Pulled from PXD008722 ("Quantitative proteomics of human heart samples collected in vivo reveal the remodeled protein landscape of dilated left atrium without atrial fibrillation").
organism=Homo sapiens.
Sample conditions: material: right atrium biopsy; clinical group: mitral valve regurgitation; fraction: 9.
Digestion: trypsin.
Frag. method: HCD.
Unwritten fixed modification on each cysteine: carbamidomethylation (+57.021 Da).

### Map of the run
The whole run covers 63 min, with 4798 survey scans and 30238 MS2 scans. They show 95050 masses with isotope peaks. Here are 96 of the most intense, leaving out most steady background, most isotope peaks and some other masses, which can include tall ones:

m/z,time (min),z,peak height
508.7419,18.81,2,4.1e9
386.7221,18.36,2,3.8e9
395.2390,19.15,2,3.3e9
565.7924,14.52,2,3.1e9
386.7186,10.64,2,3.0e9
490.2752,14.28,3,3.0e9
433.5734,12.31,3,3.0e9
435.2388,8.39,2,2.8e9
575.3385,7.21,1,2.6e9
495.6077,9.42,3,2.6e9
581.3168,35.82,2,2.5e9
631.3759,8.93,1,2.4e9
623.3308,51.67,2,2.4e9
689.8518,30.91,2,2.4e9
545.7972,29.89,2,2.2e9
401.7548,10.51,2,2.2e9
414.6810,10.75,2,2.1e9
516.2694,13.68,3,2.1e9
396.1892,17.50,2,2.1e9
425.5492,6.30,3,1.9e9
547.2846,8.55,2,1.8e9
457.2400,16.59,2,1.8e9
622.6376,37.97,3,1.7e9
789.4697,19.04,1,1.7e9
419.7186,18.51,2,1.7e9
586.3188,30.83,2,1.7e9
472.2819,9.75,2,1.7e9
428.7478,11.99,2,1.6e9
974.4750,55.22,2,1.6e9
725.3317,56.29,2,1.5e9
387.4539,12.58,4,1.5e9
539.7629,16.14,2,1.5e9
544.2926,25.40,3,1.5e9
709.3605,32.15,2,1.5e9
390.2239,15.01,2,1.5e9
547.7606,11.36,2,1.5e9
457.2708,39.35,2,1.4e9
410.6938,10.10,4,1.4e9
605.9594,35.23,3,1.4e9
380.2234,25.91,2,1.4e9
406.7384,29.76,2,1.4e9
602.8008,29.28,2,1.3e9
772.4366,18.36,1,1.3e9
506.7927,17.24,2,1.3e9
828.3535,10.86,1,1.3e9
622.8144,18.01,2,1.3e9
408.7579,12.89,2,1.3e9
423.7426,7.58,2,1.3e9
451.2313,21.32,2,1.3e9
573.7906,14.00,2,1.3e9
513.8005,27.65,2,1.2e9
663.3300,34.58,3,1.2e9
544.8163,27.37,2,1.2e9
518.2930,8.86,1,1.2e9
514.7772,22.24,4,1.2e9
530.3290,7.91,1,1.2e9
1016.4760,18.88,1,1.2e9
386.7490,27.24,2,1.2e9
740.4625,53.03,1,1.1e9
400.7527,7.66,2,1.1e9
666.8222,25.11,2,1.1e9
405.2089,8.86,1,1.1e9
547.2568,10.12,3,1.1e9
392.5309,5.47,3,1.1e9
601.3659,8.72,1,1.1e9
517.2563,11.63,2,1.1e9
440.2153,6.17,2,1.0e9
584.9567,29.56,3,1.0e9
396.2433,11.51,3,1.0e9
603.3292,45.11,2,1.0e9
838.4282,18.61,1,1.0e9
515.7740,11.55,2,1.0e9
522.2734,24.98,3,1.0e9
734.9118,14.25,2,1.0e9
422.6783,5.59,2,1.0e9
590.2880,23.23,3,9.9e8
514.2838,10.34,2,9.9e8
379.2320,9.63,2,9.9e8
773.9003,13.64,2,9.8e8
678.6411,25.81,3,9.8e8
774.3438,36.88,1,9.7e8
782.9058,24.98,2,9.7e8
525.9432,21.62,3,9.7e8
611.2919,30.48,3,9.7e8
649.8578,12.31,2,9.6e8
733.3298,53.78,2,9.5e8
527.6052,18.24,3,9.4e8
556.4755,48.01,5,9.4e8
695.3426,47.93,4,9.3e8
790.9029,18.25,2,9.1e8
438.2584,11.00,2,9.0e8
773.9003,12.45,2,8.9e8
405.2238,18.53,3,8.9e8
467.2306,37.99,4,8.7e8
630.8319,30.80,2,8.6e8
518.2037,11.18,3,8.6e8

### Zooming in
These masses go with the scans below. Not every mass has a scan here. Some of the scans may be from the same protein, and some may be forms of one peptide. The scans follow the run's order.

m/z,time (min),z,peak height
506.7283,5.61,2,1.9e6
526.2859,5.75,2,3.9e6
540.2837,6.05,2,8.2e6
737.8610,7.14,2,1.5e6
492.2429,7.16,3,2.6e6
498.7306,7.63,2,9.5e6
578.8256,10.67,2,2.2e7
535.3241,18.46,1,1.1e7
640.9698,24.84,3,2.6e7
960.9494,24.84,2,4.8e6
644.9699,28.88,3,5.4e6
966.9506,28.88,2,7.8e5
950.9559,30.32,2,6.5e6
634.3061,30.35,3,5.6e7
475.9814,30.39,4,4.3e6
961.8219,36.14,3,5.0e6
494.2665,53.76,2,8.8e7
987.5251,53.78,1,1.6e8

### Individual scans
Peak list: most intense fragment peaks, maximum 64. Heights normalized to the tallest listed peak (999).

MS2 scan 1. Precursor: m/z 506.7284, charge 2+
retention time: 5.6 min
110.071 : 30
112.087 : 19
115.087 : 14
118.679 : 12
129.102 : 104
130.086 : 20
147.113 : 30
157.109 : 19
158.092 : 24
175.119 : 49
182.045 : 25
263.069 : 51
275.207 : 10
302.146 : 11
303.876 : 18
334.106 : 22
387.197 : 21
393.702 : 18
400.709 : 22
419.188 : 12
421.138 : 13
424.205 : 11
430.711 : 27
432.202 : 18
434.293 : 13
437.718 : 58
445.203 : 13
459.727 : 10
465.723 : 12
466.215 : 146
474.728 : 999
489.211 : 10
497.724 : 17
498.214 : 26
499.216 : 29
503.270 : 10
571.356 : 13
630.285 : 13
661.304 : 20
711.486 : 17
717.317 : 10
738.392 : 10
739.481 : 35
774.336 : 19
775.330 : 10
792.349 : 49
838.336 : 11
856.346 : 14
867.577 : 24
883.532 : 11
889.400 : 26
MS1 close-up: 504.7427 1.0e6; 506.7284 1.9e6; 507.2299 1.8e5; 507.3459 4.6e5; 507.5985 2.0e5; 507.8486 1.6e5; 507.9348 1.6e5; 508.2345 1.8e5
Peaks accounted for:
* 112.09 = imm. R-NH3
* 157.11 = y1-H2O
* 158.09 = y1-NH3
* 175.12 = y1
* 302.15 = y3-NH3
* 419.19 = b3
* 474.73 = prec-CH4SO²⁺
* 497.72 = prec-H2O²⁺
* 498.21 = prec-NH3²⁺
* 630.29 = b5-CH4SO
* 661.30 = y6-CH4SO
* 717.32 = b6-CH4SO
* 774.34 = b7-CH4SO
* 792.35 = y7-CH4SO
* 838.34 = b7
* 856.35 = y7
Putative IDs:
- RMMM[+15.9949]QSGR: leaning
- RMM[+15.9949]MQSGR: doubtful
The doubt is over which residue is modified.

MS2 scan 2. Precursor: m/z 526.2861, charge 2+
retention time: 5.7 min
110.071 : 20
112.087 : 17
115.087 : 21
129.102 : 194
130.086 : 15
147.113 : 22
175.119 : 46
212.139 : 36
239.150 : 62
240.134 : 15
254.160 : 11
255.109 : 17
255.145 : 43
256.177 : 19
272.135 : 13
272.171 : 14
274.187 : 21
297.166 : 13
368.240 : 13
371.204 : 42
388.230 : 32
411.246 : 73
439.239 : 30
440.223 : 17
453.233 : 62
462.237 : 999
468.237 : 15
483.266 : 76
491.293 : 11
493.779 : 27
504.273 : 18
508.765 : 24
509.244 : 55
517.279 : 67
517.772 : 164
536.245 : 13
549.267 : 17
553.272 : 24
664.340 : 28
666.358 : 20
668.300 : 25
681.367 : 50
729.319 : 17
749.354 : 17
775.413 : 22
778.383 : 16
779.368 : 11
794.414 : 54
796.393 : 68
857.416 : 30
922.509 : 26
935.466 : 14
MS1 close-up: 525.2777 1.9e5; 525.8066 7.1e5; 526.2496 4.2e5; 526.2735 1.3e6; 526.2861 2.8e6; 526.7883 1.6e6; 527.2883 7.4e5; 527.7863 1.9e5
Peaks accounted for:
* 112.09 = imm. R-NH3
* 129.10 = y1-H2O
* 130.09 = y1-NH3
* 147.11 = y1
* 239.15 = b2-NH3
* 256.18 = b2
* 272.14 = b4-H2O²⁺
* 371.20 = b3
* 453.23 = b7²⁺
* 468.24 = y7-NH3²⁺
* 491.29 = y4
* 517.28 = prec-H2O²⁺
* 517.77 = prec-NH3²⁺
* 664.34 = y5-NH3
* 681.37 = y5
* 749.35 = b6
* 778.38 = y6-H2O
* 779.37 = y6-NH3
* 796.39 = y6
* 935.47 = y7-NH3
Putative IDs:
- VRDW[+3.9949]STRK: fairly confident

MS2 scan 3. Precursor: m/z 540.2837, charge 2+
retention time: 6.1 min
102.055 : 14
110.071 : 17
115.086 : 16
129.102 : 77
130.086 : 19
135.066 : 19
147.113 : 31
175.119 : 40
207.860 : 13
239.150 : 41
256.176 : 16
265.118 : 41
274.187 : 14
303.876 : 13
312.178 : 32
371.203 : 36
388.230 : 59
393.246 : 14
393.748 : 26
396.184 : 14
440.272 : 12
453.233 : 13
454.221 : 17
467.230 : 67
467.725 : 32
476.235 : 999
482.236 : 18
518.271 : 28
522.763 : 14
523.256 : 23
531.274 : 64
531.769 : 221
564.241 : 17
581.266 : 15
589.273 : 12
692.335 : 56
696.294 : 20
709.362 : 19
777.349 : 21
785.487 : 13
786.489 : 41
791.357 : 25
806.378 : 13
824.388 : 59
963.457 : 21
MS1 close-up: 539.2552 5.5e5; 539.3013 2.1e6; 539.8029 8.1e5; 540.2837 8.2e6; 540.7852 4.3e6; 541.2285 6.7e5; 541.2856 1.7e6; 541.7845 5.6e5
Against scan 2, this peptide measures about 28.00 Da heavier. The peaks in common include scan 2's b2, b3 and y1. Shifted by that mass, divided by the ion's charge: that scan's b6 to 777.35, b7²⁺ to 467.23, y5 to 709.36, y6 to 824.39.
Peaks accounted for:
* 129.10 = y1-H2O
* 130.09 = y1-NH3
* 147.11 = y1
* 239.15 = b2-NH3
* 256.18 = b2
* 371.20 = b3
* 467.23 = b7²⁺
* 482.24 = y7-NH3²⁺
* 531.27 = prec-H2O²⁺
* 531.77 = prec-NH3²⁺
* 589.27 = b4
* 692.34 = y5-NH3
* 709.36 = y5
* 777.35 = b6
* 806.38 = y6-H2O
* 824.39 = y6
* 963.46 = y7-NH3
Putative IDs:
- VRDW[+31.9898]STRK: fairly confident

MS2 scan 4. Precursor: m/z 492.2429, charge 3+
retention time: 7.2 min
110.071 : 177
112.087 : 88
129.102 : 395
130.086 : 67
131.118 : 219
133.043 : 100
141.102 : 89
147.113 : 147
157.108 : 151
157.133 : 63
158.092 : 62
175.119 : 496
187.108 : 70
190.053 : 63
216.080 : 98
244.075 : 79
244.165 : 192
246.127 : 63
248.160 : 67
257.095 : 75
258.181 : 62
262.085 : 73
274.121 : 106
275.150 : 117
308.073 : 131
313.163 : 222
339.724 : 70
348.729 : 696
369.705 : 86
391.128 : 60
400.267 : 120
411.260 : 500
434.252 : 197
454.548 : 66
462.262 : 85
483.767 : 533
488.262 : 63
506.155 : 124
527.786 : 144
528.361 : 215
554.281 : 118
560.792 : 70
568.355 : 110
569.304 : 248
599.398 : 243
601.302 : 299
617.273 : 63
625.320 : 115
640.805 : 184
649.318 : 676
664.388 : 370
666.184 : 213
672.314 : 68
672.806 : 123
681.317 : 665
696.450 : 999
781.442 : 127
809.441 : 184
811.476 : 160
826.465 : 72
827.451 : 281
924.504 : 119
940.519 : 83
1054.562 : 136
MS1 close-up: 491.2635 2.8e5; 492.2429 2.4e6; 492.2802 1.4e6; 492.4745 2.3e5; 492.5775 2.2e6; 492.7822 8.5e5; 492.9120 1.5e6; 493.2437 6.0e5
Peaks accounted for:
* 112.09 = imm. R-NH3
* 129.10 = y1-H2O
* 130.09 = y1-NH3
* 133.04 = imm. C(cam)
* 147.11 = y1
* 244.17 = y2
* 246.13 = a2
* 274.12 = b2
* 348.73 = y6²⁺
* 391.13 = M[+15.9949]NE internal
* 400.27 = y3
* 454.55 = y11³⁺
* 506.16 = M[+15.9949]NED internal
* 527.79 = y9²⁺
* 528.36 = y4
* 569.30 = y10-CH4SO²⁺
* 599.40 = y5
* 601.30 = y10²⁺
* 649.32 = y11-CH4SO²⁺
* 672.31 = y11-H2O²⁺
* 672.81 = y11-NH3²⁺
* 681.32 = y11²⁺
* 696.45 = y6
* 811.48 = y7
* 940.52 = y8
* 1054.56 = y9
Putative IDs:
- ICM[+15.9949]NEDPAKRPK: confident
Probably co-isolated: RYPAHLAR, charge 2, m/z 492.28; its peaks: y1 175.12, b4 488.26, b5 625.32, y6 664.39, b7 809.44, y7 827.45

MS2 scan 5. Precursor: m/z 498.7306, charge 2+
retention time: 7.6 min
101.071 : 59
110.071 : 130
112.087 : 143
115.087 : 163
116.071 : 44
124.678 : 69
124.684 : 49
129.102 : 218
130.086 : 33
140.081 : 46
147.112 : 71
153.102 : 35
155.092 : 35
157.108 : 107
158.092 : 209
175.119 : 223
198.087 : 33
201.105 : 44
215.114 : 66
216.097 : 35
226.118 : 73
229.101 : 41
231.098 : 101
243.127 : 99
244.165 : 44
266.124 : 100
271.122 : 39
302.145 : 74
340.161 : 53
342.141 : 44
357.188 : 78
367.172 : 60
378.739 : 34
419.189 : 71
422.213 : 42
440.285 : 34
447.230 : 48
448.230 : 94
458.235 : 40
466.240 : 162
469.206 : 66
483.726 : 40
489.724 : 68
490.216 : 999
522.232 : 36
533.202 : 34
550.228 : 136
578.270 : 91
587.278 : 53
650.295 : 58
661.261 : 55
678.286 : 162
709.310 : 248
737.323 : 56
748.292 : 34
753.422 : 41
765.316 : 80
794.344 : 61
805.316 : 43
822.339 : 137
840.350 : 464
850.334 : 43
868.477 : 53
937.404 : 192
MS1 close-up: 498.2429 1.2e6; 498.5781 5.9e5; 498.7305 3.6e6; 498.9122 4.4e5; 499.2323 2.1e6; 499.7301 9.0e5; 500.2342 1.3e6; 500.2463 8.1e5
Peaks accounted for:
* 101.07 = imm. Q
* 112.09 = imm. R-NH3
* 157.11 = y1-H2O
* 158.09 = y1-NH3
* 175.12 = y1
* 198.09 = QS-H2O internal
* 215.11 = y2-NH3
* 216.10 = QS internal
* 271.12 = b2-NH3
* 302.15 = y3-NH3
* 419.19 = b3
* 447.23 = y4
* 489.72 = prec-H2O²⁺
* 490.22 = prec-NH3²⁺
* 522.23 = a4
* 533.20 = b4-NH3
* 550.23 = b4
* 578.27 = y5
* 650.30 = a5
* 661.26 = b5-NH3
* 678.29 = b5
* 709.31 = y6
* 737.32 = a6
* 748.29 = b6-NH3
* 765.32 = b6
* 794.34 = a7
* 805.32 = b7-NH3
* 822.34 = b7
* 840.35 = y7
Putative IDs:
- RMMMQSGR: confident

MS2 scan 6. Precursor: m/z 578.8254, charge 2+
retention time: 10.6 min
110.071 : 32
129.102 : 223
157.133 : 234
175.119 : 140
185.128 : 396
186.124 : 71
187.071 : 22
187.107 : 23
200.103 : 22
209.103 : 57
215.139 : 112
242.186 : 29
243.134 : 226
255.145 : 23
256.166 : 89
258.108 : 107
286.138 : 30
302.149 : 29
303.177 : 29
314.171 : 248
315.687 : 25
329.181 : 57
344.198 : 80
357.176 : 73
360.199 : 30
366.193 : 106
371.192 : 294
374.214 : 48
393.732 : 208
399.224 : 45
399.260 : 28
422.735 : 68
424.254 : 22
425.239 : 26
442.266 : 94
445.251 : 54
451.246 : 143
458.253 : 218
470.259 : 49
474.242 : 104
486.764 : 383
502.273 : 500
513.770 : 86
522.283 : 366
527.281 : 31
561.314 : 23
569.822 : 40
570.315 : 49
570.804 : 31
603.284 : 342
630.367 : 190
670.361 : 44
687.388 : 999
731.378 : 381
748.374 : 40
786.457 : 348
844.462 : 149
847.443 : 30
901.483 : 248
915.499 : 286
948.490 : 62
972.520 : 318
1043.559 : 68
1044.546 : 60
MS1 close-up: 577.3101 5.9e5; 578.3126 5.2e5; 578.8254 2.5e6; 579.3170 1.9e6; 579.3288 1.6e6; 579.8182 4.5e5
Peaks accounted for:
* 157.13 = a2
* 175.12 = y1
* 185.13 = b2
* 186.12 = GK internal
* 187.07 = AD internal
* 200.10 = AQ internal
* 256.17 = b3
* 258.11 = AAD internal
* 286.14 = ADV internal
* 303.18 = y2
* 315.69 = y6²⁺
* 344.20 = y7²⁺
* 357.18 = AADV internal
* 371.19 = b4
* 374.21 = y3
* 393.73 = y8²⁺
* 442.27 = a5
* 445.25 = y4
* 451.25 = y9²⁺
* 470.26 = b5
* 486.76 = y10²⁺
* 502.27 = y5
* 513.77 = y11-NH3²⁺
* 522.28 = y11²⁺
* 527.28 = b6
* 569.82 = prec-H2O²⁺
* 570.32 = prec-NH3²⁺
* 630.37 = y6
* 670.36 = y7-NH3
* 687.39 = y7
* 786.46 = y8
* 901.48 = y9
* 972.52 = y10
* 1043.56 = y11
Putative IDs:
- LAADVGKGAAQR: confident

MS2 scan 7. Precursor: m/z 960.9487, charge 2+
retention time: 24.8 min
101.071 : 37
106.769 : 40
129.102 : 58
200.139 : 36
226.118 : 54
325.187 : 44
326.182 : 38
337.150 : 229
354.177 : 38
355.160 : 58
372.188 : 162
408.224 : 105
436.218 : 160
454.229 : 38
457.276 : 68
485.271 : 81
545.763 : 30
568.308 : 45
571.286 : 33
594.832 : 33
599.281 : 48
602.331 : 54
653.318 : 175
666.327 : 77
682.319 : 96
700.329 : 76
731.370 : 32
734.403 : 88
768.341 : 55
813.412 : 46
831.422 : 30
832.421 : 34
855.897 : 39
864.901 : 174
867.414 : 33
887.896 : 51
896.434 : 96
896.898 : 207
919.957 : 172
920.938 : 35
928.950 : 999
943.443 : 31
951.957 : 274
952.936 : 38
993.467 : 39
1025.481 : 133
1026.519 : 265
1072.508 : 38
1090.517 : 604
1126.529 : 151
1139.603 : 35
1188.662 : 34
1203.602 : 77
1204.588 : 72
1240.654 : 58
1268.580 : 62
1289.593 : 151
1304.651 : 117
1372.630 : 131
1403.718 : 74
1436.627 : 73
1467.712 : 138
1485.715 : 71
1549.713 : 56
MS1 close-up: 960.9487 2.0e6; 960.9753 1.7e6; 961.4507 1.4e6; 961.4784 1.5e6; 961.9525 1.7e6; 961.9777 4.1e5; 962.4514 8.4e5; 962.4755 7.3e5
Peaks accounted for:
* 129.10 = y1-H2O
* 354.18 = b4-H2O
* 355.16 = b4-NH3
* 372.19 = b4
* 457.28 = a5
* 485.27 = b5
* 568.31 = b6-CH4SO
* 653.32 = y4
* 731.37 = b7-CH4SO
* 768.34 = y5
* 832.42 = b8-CH4SO
* 864.90 = y15-CH4SO²⁺
* 867.41 = y6
* 887.90 = b15²⁺
* 896.90 = y15²⁺
* 928.95 = prec-CH4SO²⁺
* 1025.48 = y8
* 1126.53 = y9
* 1204.59 = b12-CH4SO
* 1268.58 = b12
* 1289.59 = y10
* 1372.63 = y11-CH4SO
* 1436.63 = y11
* 1485.72 = y12-CH4SO
* 1549.71 = y12
Putative IDs:
- KGADIM[+15.9949]YTGTVDCW[+3.9949]RK: fairly confident

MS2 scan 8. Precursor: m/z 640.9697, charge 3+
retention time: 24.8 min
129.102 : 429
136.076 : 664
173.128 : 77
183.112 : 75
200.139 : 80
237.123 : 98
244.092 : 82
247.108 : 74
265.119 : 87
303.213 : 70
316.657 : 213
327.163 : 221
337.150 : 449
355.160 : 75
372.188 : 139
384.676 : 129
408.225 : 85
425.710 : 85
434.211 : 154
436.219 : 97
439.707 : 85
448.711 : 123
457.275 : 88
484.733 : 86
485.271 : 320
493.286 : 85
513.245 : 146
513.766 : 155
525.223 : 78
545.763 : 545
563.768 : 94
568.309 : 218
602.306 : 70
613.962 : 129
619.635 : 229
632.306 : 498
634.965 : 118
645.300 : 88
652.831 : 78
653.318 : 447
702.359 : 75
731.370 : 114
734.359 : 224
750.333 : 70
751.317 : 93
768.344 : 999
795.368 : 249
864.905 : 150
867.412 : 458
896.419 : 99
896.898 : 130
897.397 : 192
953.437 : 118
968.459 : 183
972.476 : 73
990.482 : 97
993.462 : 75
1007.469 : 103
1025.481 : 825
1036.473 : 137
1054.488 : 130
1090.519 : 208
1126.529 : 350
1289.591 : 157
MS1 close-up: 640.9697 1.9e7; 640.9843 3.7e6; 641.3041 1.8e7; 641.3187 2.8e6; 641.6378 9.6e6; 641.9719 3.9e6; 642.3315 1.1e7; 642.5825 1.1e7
The same neutral mass as scan 7, at another charge and at about the same time. Shared peaks include that scan's b5, y4, y5, y6, y8, y9, y10 and y15²⁺.
Peaks accounted for:
* 129.10 = y1-H2O
* 136.08 = imm. Y
* 237.12 = YT-CO internal
* 244.09 = GAD internal
* 247.11 = YT-H2O internal
* 265.12 = YT internal
* 303.21 = y2
* 316.66 = b6²⁺
* 327.16 = y4²⁺
* 355.16 = b4-NH3
* 372.19 = b4
* 384.68 = y5²⁺
* 434.21 = y6²⁺
* 439.71 = b8-H2O²⁺
* 448.71 = b8²⁺
* 457.28 = a5
* 484.73 = y7²⁺
* 485.27 = b5
* 493.29 = y3
* 513.25 = y8²⁺
* 563.77 = y9²⁺
* 568.31 = b6-CH4SO
* 619.64 = prec-CH4SO³⁺
* 632.31 = b6
* 634.97 = prec-H2O³⁺
* 645.30 = y10²⁺
* 653.32 = y4
* 731.37 = b7-CH4SO
* 750.33 = y5-H2O
* 751.32 = y5-NH3
* 768.34 = y5
* 795.37 = b7
* 864.91 = y15-CH4SO²⁺
* 867.41 = y6
* 896.42 = b8
* 896.90 = y15²⁺
* 897.40 = y15²⁺ iso1
* 953.44 = b9
* 968.46 = y7
* 990.48 = b10-CH4SO
* 1007.47 = y8-H2O
* 1025.48 = y8
* 1036.47 = b10-H2O
* 1054.49 = b10
* 1126.53 = y9
* 1289.59 = y10
Putative IDs:
- KGADIM[+15.9949]YTGTVDCW[+3.9949]RK: fairly confident

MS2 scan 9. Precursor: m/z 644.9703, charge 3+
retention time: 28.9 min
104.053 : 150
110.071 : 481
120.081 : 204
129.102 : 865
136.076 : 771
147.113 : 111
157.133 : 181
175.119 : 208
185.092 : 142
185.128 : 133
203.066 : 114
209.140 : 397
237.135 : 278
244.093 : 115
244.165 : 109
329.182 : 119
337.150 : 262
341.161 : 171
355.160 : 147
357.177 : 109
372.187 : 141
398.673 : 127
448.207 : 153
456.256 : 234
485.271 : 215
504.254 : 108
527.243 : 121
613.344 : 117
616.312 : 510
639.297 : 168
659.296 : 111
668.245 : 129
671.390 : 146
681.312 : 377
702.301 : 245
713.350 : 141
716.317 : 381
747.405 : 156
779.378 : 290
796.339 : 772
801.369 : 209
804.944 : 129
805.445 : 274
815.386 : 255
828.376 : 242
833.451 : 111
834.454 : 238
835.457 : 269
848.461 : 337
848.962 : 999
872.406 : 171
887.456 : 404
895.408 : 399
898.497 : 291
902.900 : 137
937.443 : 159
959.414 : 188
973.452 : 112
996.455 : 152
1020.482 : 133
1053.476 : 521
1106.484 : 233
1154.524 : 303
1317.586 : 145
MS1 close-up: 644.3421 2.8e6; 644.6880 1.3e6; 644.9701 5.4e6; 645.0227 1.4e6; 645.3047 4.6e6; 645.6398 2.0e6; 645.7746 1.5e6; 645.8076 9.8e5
Relative to scan 8, this peptide measures about 12.00 Da heavier. Recurring here: that scan's b4 and b5. Moved by the same mass, divided by the ion's charge: scan 8's y15²⁺ to 902.90.
Peaks accounted for:
* 104.05 = imm. M
* 120.08 = b3-H2O²⁺
* 129.10 = y1-H2O
* 136.08 = imm. Y
* 147.11 = y1
* 244.09 = GAD internal
* 341.16 = y4²⁺
* 355.16 = b4-NH3
* 357.18 = GADI internal
* 372.19 = b4
* 398.67 = y5²⁺
* 448.21 = y6²⁺
* 485.27 = b5
* 504.25 = y3-NH3
* 527.24 = y8²⁺
* 616.31 = b6
* 639.30 = prec-NH3³⁺
* 659.30 = y10²⁺
* 681.31 = y4
* 779.38 = b7
* 796.34 = y5
* 895.41 = y6
* 902.90 = y15²⁺
* 937.44 = b9
* 996.46 = y7
* 1020.48 = b10-H2O
* 1053.48 = y8
* 1154.52 = y9
* 1317.59 = y10
Putative IDs:
- KGADIMYTGTVDCW[+31.9898]RK: fairly confident

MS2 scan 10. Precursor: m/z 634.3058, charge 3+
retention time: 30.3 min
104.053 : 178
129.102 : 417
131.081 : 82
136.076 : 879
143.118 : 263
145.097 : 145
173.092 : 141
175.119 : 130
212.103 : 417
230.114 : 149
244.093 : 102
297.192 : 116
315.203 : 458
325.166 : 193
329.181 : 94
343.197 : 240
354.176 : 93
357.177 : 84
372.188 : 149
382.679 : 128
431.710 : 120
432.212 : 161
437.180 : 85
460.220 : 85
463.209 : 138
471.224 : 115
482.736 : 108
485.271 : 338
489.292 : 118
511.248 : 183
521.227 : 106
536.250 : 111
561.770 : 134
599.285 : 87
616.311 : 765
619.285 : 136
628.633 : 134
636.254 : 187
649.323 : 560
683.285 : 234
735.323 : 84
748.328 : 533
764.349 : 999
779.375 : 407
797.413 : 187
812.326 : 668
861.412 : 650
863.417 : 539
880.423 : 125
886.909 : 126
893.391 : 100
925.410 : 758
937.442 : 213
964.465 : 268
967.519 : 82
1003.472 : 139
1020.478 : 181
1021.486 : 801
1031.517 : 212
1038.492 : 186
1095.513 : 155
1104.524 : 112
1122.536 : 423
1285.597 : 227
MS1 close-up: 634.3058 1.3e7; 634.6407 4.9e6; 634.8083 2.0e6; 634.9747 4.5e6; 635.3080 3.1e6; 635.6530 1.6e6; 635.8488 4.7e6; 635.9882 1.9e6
Relative to scan 9, this peptide measures about 31.99 Da lighter. The peaks in common include that scan's b4, b5, b6, b7 and b9. Moved by the same mass, divided by the ion's charge: that scan's y4 to 649.32, y4²⁺ to 325.17, y5 to 764.35, y5²⁺ to 382.68, y6 to 863.42.
Peaks accounted for:
* 104.05 = imm. M
* 129.10 = y1-H2O
* 136.08 = imm. Y
* 244.09 = GAD internal
* 325.17 = y4²⁺
* 354.18 = b4-H2O
* 357.18 = GADI internal
* 372.19 = b4
* 382.68 = y5²⁺
* 431.71 = b8-H2O²⁺
* 432.21 = y6²⁺
* 460.22 = b9-H2O²⁺
* 482.74 = y7²⁺
* 485.27 = b5
* 489.29 = y3
* 511.25 = y8²⁺
* 561.77 = y9²⁺
* 599.29 = b6-NH3
* 616.31 = b6
* 628.63 = prec-NH3³⁺
* 649.32 = y4
* 764.35 = y5
* 779.38 = b7
* 863.42 = y6
* 880.42 = b8
* 886.91 = y15²⁺
* 937.44 = b9
* 964.47 = y7
* 1003.47 = y8-H2O
* 1020.48 = b10-H2O
* 1021.49 = y8
* 1038.49 = b10
* 1104.52 = y9-H2O
* 1122.54 = y9
* 1285.60 = y10
Putative IDs:
- KGADIMYTGTVDCWRK: confident

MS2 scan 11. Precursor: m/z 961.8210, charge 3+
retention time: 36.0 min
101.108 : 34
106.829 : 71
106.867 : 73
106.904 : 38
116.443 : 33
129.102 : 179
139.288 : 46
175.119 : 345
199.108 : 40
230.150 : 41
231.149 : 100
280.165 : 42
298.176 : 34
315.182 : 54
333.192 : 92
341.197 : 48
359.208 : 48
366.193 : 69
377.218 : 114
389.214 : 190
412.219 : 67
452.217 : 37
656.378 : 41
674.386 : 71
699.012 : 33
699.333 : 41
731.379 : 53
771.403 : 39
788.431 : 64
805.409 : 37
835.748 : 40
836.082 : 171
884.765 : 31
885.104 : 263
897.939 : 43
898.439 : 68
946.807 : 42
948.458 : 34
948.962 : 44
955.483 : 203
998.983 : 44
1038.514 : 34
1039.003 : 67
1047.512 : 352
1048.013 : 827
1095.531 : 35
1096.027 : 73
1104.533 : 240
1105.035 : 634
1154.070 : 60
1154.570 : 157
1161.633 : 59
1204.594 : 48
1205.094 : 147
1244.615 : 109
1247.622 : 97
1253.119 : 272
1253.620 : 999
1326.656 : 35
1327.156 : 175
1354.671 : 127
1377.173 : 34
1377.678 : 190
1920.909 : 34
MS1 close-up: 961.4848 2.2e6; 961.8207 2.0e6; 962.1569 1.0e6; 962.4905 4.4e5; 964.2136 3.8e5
Peaks accounted for: no ion series assigned
Putative IDs: none found

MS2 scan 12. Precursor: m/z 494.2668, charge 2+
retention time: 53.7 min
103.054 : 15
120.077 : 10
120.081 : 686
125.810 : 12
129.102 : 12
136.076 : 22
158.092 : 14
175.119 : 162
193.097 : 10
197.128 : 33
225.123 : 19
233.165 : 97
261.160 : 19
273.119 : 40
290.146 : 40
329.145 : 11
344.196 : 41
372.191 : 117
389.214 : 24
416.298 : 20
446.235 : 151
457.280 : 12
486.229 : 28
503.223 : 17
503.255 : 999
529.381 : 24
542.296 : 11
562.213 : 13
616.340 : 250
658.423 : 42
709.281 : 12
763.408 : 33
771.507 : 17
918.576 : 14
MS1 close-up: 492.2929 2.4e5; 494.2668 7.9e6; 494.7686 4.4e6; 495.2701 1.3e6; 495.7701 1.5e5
Peaks accounted for:
* 120.08 = imm. F
* 158.09 = y1-NH3
* 175.12 = y1
* 197.13 = a2
* 225.12 = b2
* 233.17 = LF-CO internal
* 261.16 = LF internal
* 273.12 = y2-NH3
* 290.15 = y2
* 329.15 = GGVD internal
* 344.20 = a3
* 372.19 = b3
* 389.21 = y3
* 446.24 = y4
* 486.23 = y5-NH3
* 503.26 = y5
* 542.30 = b5
* 616.34 = y6
* 763.41 = y7
Putative IDs:
- [-17.0265]-QLFLGGVDR: confident

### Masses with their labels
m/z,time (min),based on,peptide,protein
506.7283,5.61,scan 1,RMMM[+15.9949]QSGR (site uncertain),SLC25A4 (or a close relative)
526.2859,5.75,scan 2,VRDW[+3.9949]STRK,ILK
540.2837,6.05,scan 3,VRDW[+31.9898]STRK,ILK
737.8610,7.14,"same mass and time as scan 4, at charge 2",ICM[+15.9949]NEDPAKRPK,ILK
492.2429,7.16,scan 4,ICM[+15.9949]NEDPAKRPK,ILK
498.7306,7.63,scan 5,RMMMQSGR,SLC25A4 (or a close relative)
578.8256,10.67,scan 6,LAADVGKGAAQR,SLC25A4
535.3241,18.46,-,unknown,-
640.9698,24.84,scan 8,KGADIM[+15.9949]YTGTVDCW[+3.9949]RK,SLC25A4 (or a close relative)
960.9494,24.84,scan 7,KGADIM[+15.9949]YTGTVDCW[+3.9949]RK,SLC25A4 (or a close relative)
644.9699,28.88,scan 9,KGADIMYTGTVDCW[+31.9898]RK,SLC25A4 (or a close relative)
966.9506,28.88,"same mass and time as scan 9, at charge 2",KGADIMYTGTVDCW[+31.9898]RK,SLC25A4 (or a close relative)
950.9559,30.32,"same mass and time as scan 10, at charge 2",KGADIMYTGTVDCWRK,SLC25A4 (or a close relative)
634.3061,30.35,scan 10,KGADIMYTGTVDCWRK,SLC25A4 (or a close relative)
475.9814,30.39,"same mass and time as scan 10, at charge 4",KGADIMYTGTVDCWRK,SLC25A4 (or a close relative)
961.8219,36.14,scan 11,unknown,-
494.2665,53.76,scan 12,[-17.0265]-QLFLGGVDR,SLC25A4
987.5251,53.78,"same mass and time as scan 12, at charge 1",[-17.0265]-QLFLGGVDR,SLC25A4

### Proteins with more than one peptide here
- Scans 1, 5, 6, 7, 8, 9, 10 and 12: 4 peptides of ADP/ATP translocase 1 (SLC25A4, P12235). These scans cover residues 97-105, 141-152 and 237-260 of its 298 residues. 2 of the peptides could also come from a close relative.
- Scans 2, 3 and 4: 2 peptides of Scaffold protein ILK (ILK, Q13418). These scans cover residues 224-231 and 427-438 of its 452 residues.